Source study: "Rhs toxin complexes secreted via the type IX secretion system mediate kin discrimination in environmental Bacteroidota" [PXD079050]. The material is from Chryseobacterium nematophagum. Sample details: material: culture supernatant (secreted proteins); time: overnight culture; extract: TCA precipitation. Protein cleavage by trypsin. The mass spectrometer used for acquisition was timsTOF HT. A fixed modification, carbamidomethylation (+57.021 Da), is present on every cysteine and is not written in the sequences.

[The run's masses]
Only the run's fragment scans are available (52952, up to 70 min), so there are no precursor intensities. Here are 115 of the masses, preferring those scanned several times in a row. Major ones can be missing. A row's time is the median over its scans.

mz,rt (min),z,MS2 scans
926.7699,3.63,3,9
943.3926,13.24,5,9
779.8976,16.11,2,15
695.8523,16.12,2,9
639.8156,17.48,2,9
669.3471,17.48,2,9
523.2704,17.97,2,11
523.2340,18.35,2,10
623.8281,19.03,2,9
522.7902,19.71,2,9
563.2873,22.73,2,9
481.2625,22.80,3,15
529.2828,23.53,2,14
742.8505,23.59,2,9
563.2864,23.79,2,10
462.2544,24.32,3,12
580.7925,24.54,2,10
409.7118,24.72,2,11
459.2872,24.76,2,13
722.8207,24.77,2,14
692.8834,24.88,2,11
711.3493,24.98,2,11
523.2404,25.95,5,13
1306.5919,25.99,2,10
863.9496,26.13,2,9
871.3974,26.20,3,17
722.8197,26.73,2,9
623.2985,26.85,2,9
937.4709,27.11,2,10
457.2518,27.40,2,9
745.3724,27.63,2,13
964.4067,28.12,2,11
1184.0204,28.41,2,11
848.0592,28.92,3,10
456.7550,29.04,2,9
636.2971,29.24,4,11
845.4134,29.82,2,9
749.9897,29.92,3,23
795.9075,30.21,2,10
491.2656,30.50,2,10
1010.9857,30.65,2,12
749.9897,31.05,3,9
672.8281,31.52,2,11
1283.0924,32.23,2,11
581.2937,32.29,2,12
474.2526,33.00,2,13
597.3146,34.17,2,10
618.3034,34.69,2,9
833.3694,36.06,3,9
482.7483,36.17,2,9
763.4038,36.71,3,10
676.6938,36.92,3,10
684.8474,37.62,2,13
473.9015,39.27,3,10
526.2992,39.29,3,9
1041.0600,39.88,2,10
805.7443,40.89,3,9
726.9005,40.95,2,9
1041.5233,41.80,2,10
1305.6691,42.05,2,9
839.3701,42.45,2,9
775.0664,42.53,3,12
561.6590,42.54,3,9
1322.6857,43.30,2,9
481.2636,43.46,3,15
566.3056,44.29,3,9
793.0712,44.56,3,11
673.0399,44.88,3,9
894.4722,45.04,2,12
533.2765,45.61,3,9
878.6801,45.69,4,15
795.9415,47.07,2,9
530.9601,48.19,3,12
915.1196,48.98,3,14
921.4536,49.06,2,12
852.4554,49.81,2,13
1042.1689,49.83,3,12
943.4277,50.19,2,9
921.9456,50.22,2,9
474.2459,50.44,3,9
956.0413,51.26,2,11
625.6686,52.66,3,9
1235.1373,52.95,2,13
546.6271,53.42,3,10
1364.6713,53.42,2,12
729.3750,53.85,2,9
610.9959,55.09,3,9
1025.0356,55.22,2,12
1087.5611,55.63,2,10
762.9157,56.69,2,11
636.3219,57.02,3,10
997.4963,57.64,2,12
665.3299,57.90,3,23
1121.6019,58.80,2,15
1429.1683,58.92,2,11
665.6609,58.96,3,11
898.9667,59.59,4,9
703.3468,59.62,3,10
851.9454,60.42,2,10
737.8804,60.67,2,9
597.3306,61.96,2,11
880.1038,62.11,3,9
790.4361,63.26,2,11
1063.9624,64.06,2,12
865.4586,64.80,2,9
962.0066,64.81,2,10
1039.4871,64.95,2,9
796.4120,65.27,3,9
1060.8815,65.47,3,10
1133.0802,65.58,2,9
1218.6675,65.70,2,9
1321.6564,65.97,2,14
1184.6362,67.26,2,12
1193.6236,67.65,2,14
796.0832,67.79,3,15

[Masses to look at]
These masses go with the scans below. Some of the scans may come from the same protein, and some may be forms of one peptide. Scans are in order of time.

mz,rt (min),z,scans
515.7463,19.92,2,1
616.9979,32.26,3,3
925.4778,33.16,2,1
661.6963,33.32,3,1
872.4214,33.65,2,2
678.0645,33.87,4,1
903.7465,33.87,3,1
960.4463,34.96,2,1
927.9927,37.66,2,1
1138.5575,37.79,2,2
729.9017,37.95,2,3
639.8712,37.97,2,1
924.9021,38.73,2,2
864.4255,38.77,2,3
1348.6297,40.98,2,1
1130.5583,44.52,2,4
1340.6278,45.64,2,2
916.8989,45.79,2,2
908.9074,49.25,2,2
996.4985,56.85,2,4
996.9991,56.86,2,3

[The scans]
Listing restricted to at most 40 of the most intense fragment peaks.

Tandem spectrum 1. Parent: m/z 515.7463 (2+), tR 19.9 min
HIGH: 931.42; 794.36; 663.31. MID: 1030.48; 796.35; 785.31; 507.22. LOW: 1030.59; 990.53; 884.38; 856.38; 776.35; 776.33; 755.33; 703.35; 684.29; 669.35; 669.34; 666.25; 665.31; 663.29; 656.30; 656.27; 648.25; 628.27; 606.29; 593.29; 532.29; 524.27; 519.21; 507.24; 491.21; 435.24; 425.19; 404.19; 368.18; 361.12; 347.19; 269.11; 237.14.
Rank 1: VHMGVCAEK
Confidence: near certain
Source protein: acetyl-CoA C-acetyltransferase (D1632_11825, A0A3M7L8M0)
Fragment assignments:
mz,ion
347.19,y3+ +AEK
507.22,y4+ +C
606.29,y5+ +V
663.31,y6+ +G
794.36,y7+ +M
931.42,y8+ +H
237.14,b2+ +VH
368.18,b3+ +M
425.19,b4+ +G
524.27,b5+ +V
684.29,b6+ +C
755.33,b7+ +A
884.38,b8+ +E
776.35,y7-H2O+
656.30,a6+
856.38,a8+
507.24,p-NH3++
1030.48,p+
269.11,internal HM
361.12,internal CAE

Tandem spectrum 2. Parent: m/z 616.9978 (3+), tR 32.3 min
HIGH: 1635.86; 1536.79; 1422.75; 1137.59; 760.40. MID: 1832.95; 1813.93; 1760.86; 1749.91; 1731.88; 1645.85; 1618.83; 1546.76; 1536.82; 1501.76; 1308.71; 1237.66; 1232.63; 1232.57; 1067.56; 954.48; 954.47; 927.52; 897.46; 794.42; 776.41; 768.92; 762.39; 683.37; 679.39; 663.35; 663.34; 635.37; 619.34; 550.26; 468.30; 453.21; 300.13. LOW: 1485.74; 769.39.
Rank 1: VNVNGGAVALGHPLGSSGSR
Confidence: near certain
Source protein: acetyl-CoA C-acetyltransferase (D1632_11825, A0A3M7L8M0)
Fragment assignments:
mz,ion
550.26,y6+
663.34,y7+ +L
760.40,y8+ +P
897.46,y9+ +H
954.47,y10+ +G
1067.56,y11+ +L
1237.66,y13+ +VA
619.34,y13++
1308.71,y14+ +A
683.37,y15++ +G
1422.75,y16+ +G
1536.79,y17+ +N
1635.86,y18+ +V
1749.91,y19+ +N
794.42,b18++
1618.83,y18-NH3+
1731.88,y19-H2O+
300.13,internal NGGA

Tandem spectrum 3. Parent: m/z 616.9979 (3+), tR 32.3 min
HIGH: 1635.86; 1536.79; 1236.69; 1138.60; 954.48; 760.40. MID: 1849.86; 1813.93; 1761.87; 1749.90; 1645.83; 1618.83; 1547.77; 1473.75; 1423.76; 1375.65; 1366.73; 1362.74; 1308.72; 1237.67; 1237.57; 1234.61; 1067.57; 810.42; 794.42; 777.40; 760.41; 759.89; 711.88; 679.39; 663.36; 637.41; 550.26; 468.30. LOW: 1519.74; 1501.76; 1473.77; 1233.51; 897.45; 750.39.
The same precursor as scan 2 and at about the same time. The peaks in common include that scan's y8+, y9+, y10+, y11+, y13+, y17+, y18+ and y19+.
Rank 1: VNVNGGAVALGHPLGSSGSR
Confidence: near certain
Source protein: acetyl-CoA C-acetyltransferase (D1632_11825, A0A3M7L8M0)
Fragment assignments:
mz,ion
550.26,y6+
760.40,y8+ +PL
897.45,y9+ +H
954.48,y10+ +G
1067.57,y11+ +L
1138.60,y12+ +A
1237.67,y13+ +V
711.88,y16++ +GGA
1536.79,y17+ +N
1635.86,y18+ +V
1749.90,y19+ +N
794.42,b18++
759.89,y17-H2O++
1618.83,y18-NH3+

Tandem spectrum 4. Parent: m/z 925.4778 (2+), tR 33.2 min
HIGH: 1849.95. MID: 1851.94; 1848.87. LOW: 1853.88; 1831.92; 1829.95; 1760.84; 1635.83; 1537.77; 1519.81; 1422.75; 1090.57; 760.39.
Relative to scan 2, the neutral mass is about 0.97 Da heavier. Shared peaks include that scan's y8+ and y16+. Shifted by that mass: that scan's y17+ to 1537.77.
Rank 1: VNVN[+0.9840]GGAVALGHPLGSSGSR
Confidence: toss-up
Source protein: acetyl-CoA C-acetyltransferase (D1632_11825, A0A3M7L8M0), if the peptide is right
Fragment assignments:
mz,ion
760.39,y8+
1422.75,y16+
1537.77,y17+ +N[+0.9840]
1090.57,b12+
1849.95,p+

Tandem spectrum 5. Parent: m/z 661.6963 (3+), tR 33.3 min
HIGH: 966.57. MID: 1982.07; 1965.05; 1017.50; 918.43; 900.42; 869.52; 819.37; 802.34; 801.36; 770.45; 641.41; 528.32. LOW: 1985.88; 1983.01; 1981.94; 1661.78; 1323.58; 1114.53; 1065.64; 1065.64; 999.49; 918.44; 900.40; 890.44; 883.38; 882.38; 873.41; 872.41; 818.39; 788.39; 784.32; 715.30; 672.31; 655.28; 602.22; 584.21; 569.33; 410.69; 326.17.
Rank 1: EGKFNNEVVPVEIPQRK
Confidence: very likely
Source protein: acetyl-CoA C-acetyltransferase (D1632_11825, A0A3M7L8M0)
Fragment assignments:
mz,ion
528.32,y4+
641.41,y5+ +I
770.45,y6+ +E
869.52,y7+ +V
966.57,y8+ +P
1065.64,y9+ +V
819.37,b7+
918.43,b8+ +V
1017.50,b9+ +V
672.31,b6-H2O+
801.36,b7-H2O+
802.34,b7-NH3+
900.42,b8-H2O+
999.49,b9-H2O+
890.44,a8+
326.17,internal PVE

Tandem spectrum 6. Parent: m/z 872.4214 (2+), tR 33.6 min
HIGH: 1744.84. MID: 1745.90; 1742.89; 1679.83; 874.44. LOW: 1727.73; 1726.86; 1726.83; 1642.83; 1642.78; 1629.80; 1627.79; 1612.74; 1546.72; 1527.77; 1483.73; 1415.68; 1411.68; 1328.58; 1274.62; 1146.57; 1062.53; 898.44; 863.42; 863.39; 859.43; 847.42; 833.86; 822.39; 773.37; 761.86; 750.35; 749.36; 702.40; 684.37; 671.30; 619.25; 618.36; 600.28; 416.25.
Rank 1: TPM[+15.9949]GSFM[+15.9949]GSLSTVPATK
Confidence: toss-up
Source protein: acetyl-CoA C-acetyltransferase (D1632_11825, A0A3M7L8M0), if the peptide is right
Fragment assignments:
mz,ion
416.25,y4+
773.37,y15++
1642.78,y16+ +P
1328.58,b13+
619.25,b6-H2O+
863.42,p-H2O++

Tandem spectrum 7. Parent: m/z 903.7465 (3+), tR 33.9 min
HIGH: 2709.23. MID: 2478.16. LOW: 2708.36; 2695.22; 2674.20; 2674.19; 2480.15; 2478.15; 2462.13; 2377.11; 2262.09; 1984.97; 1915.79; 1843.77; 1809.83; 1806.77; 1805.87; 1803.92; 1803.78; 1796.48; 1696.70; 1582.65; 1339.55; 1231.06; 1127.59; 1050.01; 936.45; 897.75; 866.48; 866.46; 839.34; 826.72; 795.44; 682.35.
Rank 1: CATDYNISREEQDNFAIESYKR
Confidence: near certain
Source protein: acetyl-CoA C-acetyltransferase (D1632_11825, A0A3M7L8M0)
Fragment assignments:
mz,ion
682.35,y5+
795.44,y6+ +I
866.48,y7+ +A
1127.59,y9+ +NF
936.45,y15++
1984.97,y16+ +I
1050.01,y17++ +N
2262.09,y18+ +Y
2377.11,y19+ +D
2478.15,y20+ +T
826.72,y20+++
1339.55,b11+
1582.65,b13+ +QD
1696.70,b14+ +N
1843.77,b15+ +F
1231.06,y20-NH3++
897.75,p-H2O+++
2709.23,p+

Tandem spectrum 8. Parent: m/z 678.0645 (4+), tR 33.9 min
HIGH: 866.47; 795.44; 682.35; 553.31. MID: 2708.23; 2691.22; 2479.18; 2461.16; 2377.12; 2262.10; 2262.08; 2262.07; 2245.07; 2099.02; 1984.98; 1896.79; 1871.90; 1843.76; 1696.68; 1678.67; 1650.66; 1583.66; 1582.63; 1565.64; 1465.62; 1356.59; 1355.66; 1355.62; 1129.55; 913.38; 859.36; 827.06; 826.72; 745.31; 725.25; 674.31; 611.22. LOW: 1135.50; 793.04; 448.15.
The same neutral mass as scan 7, in a different charge state and at about the same time. Recurring here: scan 7's b15+, y5+, y6+, y7+, y16+, y18+, y19+ and y20+++.
Rank 1: CATDYNISREEQDNFAIESYKR
Confidence: near certain
Source protein: acetyl-CoA C-acetyltransferase (D1632_11825, A0A3M7L8M0)
Fragment assignments:
mz,ion
553.31,y4+
682.35,y5+ +E
795.44,y6+ +I
866.47,y7+ +A
1871.90,y15+
1984.98,y16+ +I
2099.02,y17+ +N
2262.08,y18+ +Y
2377.12,y19+ +D
793.04,y19+++
826.72,y20+++ +T
448.15,b4+
611.22,b5+ +Y
725.25,b6+ +N
1582.63,b13+
1696.68,b14+ +N
1843.76,b15+ +F
2245.07,y18-NH3+
2461.16,y20-NH3+
1565.64,b13-NH3+
1678.67,b14-H2O+
913.38,b15-H2O++
1896.79,b16-H2O+
827.06,y20+++ iso1

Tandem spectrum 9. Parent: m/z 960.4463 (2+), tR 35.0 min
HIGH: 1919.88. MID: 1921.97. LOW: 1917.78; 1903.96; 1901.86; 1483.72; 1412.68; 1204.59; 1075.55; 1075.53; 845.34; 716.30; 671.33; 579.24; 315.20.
Rank 1: SYADAAHEPENFTTAPAK
Confidence: very likely
Source protein: acetyl-CoA C-acetyltransferase (D1632_11825, A0A3M7L8M0)
Fragment assignments:
mz,ion
315.20,y3+ +PAK
1075.55,y10+
1204.59,y11+ +E
671.33,y12++ +H
1412.68,y13+ +A
1483.72,y14+ +A
579.24,b6+
716.30,b7+ +H
845.34,b8+ +E
1919.88,p+

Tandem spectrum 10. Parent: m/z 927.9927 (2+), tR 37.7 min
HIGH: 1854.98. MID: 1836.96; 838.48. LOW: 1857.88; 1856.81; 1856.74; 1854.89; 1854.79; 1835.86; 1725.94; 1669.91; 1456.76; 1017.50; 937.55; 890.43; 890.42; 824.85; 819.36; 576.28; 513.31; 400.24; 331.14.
Against scan 5, the neutral mass is about 128.10 Da lighter. Recurring here: that scan's b7+ and b9+. Shifted by that mass: that scan's y4+ to 400.24 (y3+ here), y5+ to 513.31 (y4+ here), y8+ to 838.48 (y7+ here), y9+ to 937.55 (y8+ here).
Rank 1: EGKFNNEVVPVEIPQR
Confidence: very likely
Source protein: acetyl-CoA C-acetyltransferase (D1632_11825, A0A3M7L8M0)
Fragment assignments:
mz,ion
400.24,y3+ +PQR
513.31,y4+ +I
838.48,y7+ +PVE
937.55,y8+ +V
1725.94,y15+
576.28,b5+
819.36,b7+ +NE
1017.50,b9+ +VV
1854.98,p+

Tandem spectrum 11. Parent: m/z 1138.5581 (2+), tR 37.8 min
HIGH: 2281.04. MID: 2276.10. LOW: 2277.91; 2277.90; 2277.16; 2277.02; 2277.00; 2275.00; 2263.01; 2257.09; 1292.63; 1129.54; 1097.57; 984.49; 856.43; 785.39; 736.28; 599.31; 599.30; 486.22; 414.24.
Rank 1: EVQEIYM[+15.9949]GNVLQAGEGQAPAR
Confidence: very likely
Source protein: acetyl-CoA C-acetyltransferase (D1632_11825, A0A3M7L8M0)
Fragment assignments:
mz,ion
414.24,y4+
785.39,y8+
856.43,y9+ +A
984.49,y10+ +Q
1097.57,y11+ +L
486.22,b4+
599.30,b5+ +I
1292.63,b11+
1129.54,p-H2O++
2276.10,p+

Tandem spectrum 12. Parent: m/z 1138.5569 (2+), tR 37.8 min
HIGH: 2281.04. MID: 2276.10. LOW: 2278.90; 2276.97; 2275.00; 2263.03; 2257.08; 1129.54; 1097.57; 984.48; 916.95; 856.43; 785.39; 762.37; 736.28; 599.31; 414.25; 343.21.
Same precursor as scan 11 and at about the same time. The peaks in common include that scan's b5+, y4+, y8+, y9+, y10+ and y11+.
Rank 1: EVQEIYM[+15.9949]GNVLQAGEGQAPAR
Confidence: very likely
Source protein: acetyl-CoA C-acetyltransferase (D1632_11825, A0A3M7L8M0)
Fragment assignments:
mz,ion
343.21,y3+ +PAR
414.25,y4+ +A
785.39,y8+
856.43,y9+ +A
984.48,y10+ +Q
1097.57,y11+ +L
599.31,b5+
762.37,b6+ +Y
1129.54,p-H2O++
2276.10,p+

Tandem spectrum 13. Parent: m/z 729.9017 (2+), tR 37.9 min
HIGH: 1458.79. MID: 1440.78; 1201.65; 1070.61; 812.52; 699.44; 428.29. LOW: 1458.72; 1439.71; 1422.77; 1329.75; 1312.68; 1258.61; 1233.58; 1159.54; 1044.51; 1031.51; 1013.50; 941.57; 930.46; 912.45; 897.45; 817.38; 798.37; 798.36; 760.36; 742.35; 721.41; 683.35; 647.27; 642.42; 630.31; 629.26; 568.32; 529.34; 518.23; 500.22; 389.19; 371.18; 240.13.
Rank 1: EKMEELGLTPLAK
Confidence: near certain
Source protein: acetyl-CoA C-acetyltransferase (D1632_11825, A0A3M7L8M0)
Fragment assignments:
mz,ion
428.29,y4+
529.34,y5+ +T
642.42,y6+ +L
699.44,y7+ +G
812.52,y8+ +L
941.57,y9+ +E
1070.61,y10+ +E
1201.65,y11+ +M
1329.75,y12+ +K
389.19,b3+ +EKM
518.23,b4+ +E
647.27,b5+ +E
760.36,b6+ +L
817.38,b7+ +G
930.46,b8+ +L
1031.51,b9+ +T
1312.68,b12+ +PLA
240.13,b2-H2O+
371.18,b3-H2O+
500.22,b4-H2O+
629.26,b5-H2O+
742.35,b6-H2O+
912.45,b8-H2O+
1013.50,b9-H2O+
1458.79,p+

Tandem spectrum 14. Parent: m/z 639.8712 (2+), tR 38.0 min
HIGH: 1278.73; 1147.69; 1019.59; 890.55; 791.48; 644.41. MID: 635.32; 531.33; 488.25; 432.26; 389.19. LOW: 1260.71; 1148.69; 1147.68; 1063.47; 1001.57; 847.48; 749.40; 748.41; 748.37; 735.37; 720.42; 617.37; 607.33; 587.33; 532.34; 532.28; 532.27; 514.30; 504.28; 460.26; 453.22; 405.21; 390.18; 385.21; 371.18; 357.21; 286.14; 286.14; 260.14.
Rank 1: MKEVFIVSAVR
Confidence: near certain
Source protein: acetyl-CoA C-acetyltransferase (D1632_11825, A0A3M7L8M0)
Fragment assignments:
mz,ion
432.26,y4+
531.33,y5+ +V
644.41,y6+ +I
791.48,y7+ +F
890.55,y8+ +V
1019.59,y9+ +E
1147.68,y10+ +K
260.14,b2+ +MK
389.19,b3+ +E
488.25,b4+ +V
635.32,b5+ +F
748.41,b6+ +I
847.48,b7+ +V
514.30,y5-NH3+
1001.57,y9-H2O+
371.18,b3-H2O+
460.26,a4+
607.33,a5+
720.42,a6+
1278.73,p+
357.21,internal KEV
504.28,internal KEVF
1148.69,y10+ iso1

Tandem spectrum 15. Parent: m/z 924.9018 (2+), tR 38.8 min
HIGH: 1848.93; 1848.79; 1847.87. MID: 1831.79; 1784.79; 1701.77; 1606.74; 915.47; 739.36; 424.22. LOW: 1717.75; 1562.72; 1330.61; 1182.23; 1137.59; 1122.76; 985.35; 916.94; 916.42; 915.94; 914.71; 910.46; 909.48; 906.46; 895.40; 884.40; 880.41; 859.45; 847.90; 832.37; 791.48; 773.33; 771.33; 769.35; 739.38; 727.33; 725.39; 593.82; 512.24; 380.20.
Rank 1: M[+15.9949]NDGMM[+15.9949]LDGLTDVYNK
Confidence: toss-up
Other possibilities: MNDGM[+15.9949]M[+15.9949]LDGLTDVYNK (long shot); M[+15.9949]NDGM[+15.9949]MLDGLTDVYNK (long shot)
Source protein: acetyl-CoA C-acetyltransferase (D1632_11825, A0A3M7L8M0)
Fragment assignments (top candidate):
mz,ion
739.38,y6+
909.48,y8+ +GL
1137.59,y10+ +LD
1701.77,y15+

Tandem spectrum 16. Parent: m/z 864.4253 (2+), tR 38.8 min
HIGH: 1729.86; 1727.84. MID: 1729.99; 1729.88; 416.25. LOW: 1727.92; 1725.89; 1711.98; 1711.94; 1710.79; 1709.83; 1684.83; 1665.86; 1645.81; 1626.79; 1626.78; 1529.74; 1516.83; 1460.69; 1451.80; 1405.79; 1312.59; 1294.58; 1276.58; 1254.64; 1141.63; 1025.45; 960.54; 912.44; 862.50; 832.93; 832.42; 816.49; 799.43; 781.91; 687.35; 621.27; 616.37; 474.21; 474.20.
Rank 1: TPMGSFM[+15.9949]GSLSTVPATK
Confidence: very likely
Source protein: acetyl-CoA C-acetyltransferase (D1632_11825, A0A3M7L8M0)
Fragment assignments:
mz,ion
416.25,y4+
616.37,y6+ +TV
816.49,y8+ +LS
960.54,y10+ +GS
1254.64,y12+ +FM[+15.9949]
1529.74,y15+ +MGS
1626.79,y16+ +P
474.20,b5+
621.27,b6+ +F
1025.45,b10+
1312.59,b13+ +STV
1294.58,b13-H2O+
832.42,p-CH4SO++
1727.84,p+
832.93,p-CH4SO++ iso1

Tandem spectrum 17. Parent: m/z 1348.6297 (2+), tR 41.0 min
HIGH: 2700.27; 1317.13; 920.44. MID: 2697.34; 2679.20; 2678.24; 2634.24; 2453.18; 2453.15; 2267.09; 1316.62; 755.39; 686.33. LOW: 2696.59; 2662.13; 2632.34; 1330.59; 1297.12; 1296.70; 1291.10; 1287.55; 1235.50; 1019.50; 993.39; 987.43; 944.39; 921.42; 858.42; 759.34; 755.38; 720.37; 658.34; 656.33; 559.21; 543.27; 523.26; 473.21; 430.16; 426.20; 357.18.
Rank 1: AGDADIIVAGGM[+15.9949]ENM[+15.9949]SLVPHYYNAR
Confidence: very likely
Source protein: acetyl-CoA C-acetyltransferase (D1632_11825, A0A3M7L8M0)
Fragment assignments:
mz,ion
523.26,y4+
686.33,y5+ +Y
920.44,y7+ +PH
1019.50,y8+ +V
2267.09,y20+
2453.15,y22+ +AD
430.16,b5+
656.33,b7+ +II
755.39,b8+ +V
1330.59,b14+
1316.62,p-CH4SO++
1317.13,p-CH4SO++ iso1

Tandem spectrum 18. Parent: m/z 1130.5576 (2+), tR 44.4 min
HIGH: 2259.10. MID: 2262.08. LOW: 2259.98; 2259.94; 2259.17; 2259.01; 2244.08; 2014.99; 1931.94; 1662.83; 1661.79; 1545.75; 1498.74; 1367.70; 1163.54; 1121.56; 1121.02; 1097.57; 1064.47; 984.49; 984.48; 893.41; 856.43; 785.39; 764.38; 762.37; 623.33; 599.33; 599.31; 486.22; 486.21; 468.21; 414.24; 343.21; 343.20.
Relative to scan 12, the neutral mass is about 16.00 Da lighter. Recurring here: that scan's b5+, b6+, y3+, y4+, y8+, y9+, y10+ and y11+.
Rank 1: EVQEIYMGNVLQAGEGQAPAR
Confidence: near certain
Source protein: acetyl-CoA C-acetyltransferase (D1632_11825, A0A3M7L8M0)
Fragment assignments:
mz,ion
343.21,y3+ +PAR
414.24,y4+ +A
599.33,y6+ +GQ
785.39,y8+ +GE
856.43,y9+ +A
984.48,y10+ +Q
1097.57,y11+ +L
1367.70,y14+ +GNV
1498.74,y15+ +M
486.22,b4+
599.31,b5+ +I
762.37,b6+ +Y
893.41,b7+ +M
1064.47,b9+ +GN
1163.54,b10+ +V
1661.79,b15+
468.21,b4-H2O+
1121.56,p-H2O++

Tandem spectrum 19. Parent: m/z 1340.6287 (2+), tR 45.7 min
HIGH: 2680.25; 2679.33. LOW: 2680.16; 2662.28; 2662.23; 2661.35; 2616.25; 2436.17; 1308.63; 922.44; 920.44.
Rank 1: AGDADIIVAGGMENM[+15.9949]SLVPHYYNAR
Confidence: long shot
Other possibilities: AGDADIIVAGGM[+15.9949]ENMSLVPHYYNAR (long shot)
Source protein: acetyl-CoA C-acetyltransferase (D1632_11825, A0A3M7L8M0), if the peptide is right
Fragment assignments (top candidate):
mz,ion
920.44,y7+
1308.63,p-CH4SO++
2680.25,p+

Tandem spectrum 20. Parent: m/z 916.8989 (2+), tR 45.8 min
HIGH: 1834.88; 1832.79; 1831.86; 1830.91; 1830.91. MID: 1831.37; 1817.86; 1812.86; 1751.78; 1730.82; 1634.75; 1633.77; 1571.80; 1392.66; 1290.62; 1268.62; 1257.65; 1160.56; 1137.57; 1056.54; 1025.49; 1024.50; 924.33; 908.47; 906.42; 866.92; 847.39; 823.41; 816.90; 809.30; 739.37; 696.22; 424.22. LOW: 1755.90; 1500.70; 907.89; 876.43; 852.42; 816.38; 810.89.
Rank 1: MNDGM[+15.9949]MLDGLTDVYNK
Confidence: toss-up
Other possibilities: M[+15.9949]NDGMMLDGLTDVYNK (long shot); MNDGMM[+15.9949]LDGLTDVYNK (long shot)
Source protein: acetyl-CoA C-acetyltransferase (D1632_11825, A0A3M7L8M0)
Fragment assignments (top candidate):
mz,ion
424.22,y3+ +YNK
739.37,y6+ +TDV
1024.50,y9+ +DGL
1268.62,y11+ +ML
696.22,b6+
809.30,b7+ +L
924.33,b8+ +D
907.89,p-H2O++
1832.79,p+

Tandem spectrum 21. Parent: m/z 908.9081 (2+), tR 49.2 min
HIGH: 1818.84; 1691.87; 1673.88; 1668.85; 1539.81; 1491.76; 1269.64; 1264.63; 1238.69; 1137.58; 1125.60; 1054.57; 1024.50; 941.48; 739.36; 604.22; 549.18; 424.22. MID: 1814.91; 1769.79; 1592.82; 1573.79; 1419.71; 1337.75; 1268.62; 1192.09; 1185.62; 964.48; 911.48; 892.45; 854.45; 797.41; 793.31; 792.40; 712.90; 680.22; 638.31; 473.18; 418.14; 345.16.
Rank 1: MNDGMMLDGLTDVYNK
Confidence: very likely
Source protein: acetyl-CoA C-acetyltransferase (D1632_11825, A0A3M7L8M0)
Fragment assignments:
mz,ion
424.22,y3+ +YNK
638.31,y5+ +DV
739.36,y6+ +T
1024.50,y9+ +DGL
1137.58,y10+ +L
1268.62,y11+ +M
418.14,b4+
549.18,b5+ +M
680.22,b6+ +M
793.31,b7+ +L
892.45,y8-NH3+

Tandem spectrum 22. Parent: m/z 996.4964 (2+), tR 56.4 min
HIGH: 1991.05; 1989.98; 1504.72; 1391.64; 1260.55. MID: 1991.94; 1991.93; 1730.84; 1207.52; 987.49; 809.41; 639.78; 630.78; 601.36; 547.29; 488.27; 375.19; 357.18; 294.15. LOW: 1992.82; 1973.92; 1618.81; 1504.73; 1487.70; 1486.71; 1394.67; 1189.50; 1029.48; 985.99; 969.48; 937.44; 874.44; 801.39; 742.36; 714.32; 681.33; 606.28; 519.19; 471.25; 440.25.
Rank 1: YGAAAICNGGGGASAIIIENI
Confidence: very likely
Source protein: acetyl-CoA C-acetyltransferase (D1632_11825, A0A3M7L8M0)
Fragment assignments:
mz,ion
375.19,y3+ +ENI
488.27,y4+ +I
601.36,y5+ +I
547.29,b6+
1207.52,b14+
1391.64,b16+ +AI
1504.72,b17+ +I
357.18,y3-H2O+
471.25,y4-NH3+
1189.50,b14-H2O+
1260.55,b15-H2O+
1486.71,b17-H2O+
1487.70,b17-NH3+
987.49,p-H2O++

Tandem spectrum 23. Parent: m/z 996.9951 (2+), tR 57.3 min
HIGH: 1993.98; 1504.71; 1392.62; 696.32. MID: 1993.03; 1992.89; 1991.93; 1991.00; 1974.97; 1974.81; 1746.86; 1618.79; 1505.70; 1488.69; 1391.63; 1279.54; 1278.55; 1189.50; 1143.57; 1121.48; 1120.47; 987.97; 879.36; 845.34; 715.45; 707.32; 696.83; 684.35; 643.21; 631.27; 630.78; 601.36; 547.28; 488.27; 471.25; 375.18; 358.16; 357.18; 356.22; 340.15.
Compared with scan 22, the neutral mass is about 1.00 Da heavier. Shared peaks include that scan's b6+, y3+, y4+ and y5+. Moved by the same mass: that scan's b16+ to 1392.62, b17+ to 1505.70.
Rank 1: YGAAAICN[+0.9840]GGGGASAIIIENI
Confidence: very likely
Source protein: acetyl-CoA C-acetyltransferase (D1632_11825, A0A3M7L8M0)
Fragment assignments:
mz,ion
375.18,y3+ +ENI
488.27,y4+ +I
601.36,y5+ +I
547.28,b6+
707.32,b7+ +C
879.36,b9+ +N[+0.9840]G
1121.48,b13+
1279.54,b15+ +SA
1392.62,b16+ +I
1505.70,b17+ +I
1618.79,b18+ +I
357.18,y3-H2O+
358.16,y3-NH3+
471.25,y4-NH3+
1488.69,b17-NH3+
987.97,p-H2O++
356.22,internal IIE

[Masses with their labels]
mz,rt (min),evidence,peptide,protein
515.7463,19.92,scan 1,VHMGVCAEK,acetyl-CoA C-acetyltransferase (A0A3M7L8M0)
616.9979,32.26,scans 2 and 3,VNVNGGAVALGHPLGSSGSR,acetyl-CoA C-acetyltransferase (A0A3M7L8M0)
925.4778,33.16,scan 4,VNVN[+0.9840]GGAVALGHPLGSSGSR (uncertain),"acetyl-CoA C-acetyltransferase (A0A3M7L8M0), if the peptide is right"
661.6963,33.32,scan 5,EGKFNNEVVPVEIPQRK,acetyl-CoA C-acetyltransferase (A0A3M7L8M0)
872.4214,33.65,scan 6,TPM[+15.9949]GSFM[+15.9949]GSLSTVPATK (uncertain),"acetyl-CoA C-acetyltransferase (A0A3M7L8M0), if the peptide is right"
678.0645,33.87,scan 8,CATDYNISREEQDNFAIESYKR,acetyl-CoA C-acetyltransferase (A0A3M7L8M0)
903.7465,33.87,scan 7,CATDYNISREEQDNFAIESYKR,acetyl-CoA C-acetyltransferase (A0A3M7L8M0)
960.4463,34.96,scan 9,SYADAAHEPENFTTAPAK,acetyl-CoA C-acetyltransferase (A0A3M7L8M0)
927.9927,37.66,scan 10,EGKFNNEVVPVEIPQR,acetyl-CoA C-acetyltransferase (A0A3M7L8M0)
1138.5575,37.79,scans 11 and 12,EVQEIYM[+15.9949]GNVLQAGEGQAPAR,acetyl-CoA C-acetyltransferase (A0A3M7L8M0)
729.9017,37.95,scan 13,EKMEELGLTPLAK,acetyl-CoA C-acetyltransferase (A0A3M7L8M0)
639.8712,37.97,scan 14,MKEVFIVSAVR,acetyl-CoA C-acetyltransferase (A0A3M7L8M0)
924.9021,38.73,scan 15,M[+15.9949]NDGMM[+15.9949]LDGLTDVYNK (site uncertain),acetyl-CoA C-acetyltransferase (A0A3M7L8M0)
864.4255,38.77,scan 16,TPMGSFM[+15.9949]GSLSTVPATK,acetyl-CoA C-acetyltransferase (A0A3M7L8M0)
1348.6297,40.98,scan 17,AGDADIIVAGGM[+15.9949]ENM[+15.9949]SLVPHYYNAR,acetyl-CoA C-acetyltransferase (A0A3M7L8M0)
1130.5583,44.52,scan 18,EVQEIYMGNVLQAGEGQAPAR,acetyl-CoA C-acetyltransferase (A0A3M7L8M0)
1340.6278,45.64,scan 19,AGDADIIVAGGMENM[+15.9949]SLVPHYYNAR (only a guess),"acetyl-CoA C-acetyltransferase (A0A3M7L8M0), if the peptide is right"
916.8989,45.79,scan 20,MNDGM[+15.9949]MLDGLTDVYNK (site uncertain),acetyl-CoA C-acetyltransferase (A0A3M7L8M0)
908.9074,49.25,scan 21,MNDGMMLDGLTDVYNK,acetyl-CoA C-acetyltransferase (A0A3M7L8M0)
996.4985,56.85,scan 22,YGAAAICNGGGGASAIIIENI,acetyl-CoA C-acetyltransferase (A0A3M7L8M0)
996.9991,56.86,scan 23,YGAAAICN[+0.9840]GGGGASAIIIENI,acetyl-CoA C-acetyltransferase (A0A3M7L8M0)

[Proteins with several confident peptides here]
- Scans 1, 2, 3, 5, 7, 8, 9, 10, 11, 12, 13, 14, 15, 16, 17, 18, 20, 21, 22 and 23: 13 peptides of acetyl-CoA C-acetyltransferase (D1632_11825, A0A3M7L8M0). These scans cover residues 1-28, 47-67, 104-128, 138-184, 191-207, 262-274, 277-294, 337-356 and 372-392 of its 392 residues. Scans 4, 6 and 19 may belong here too.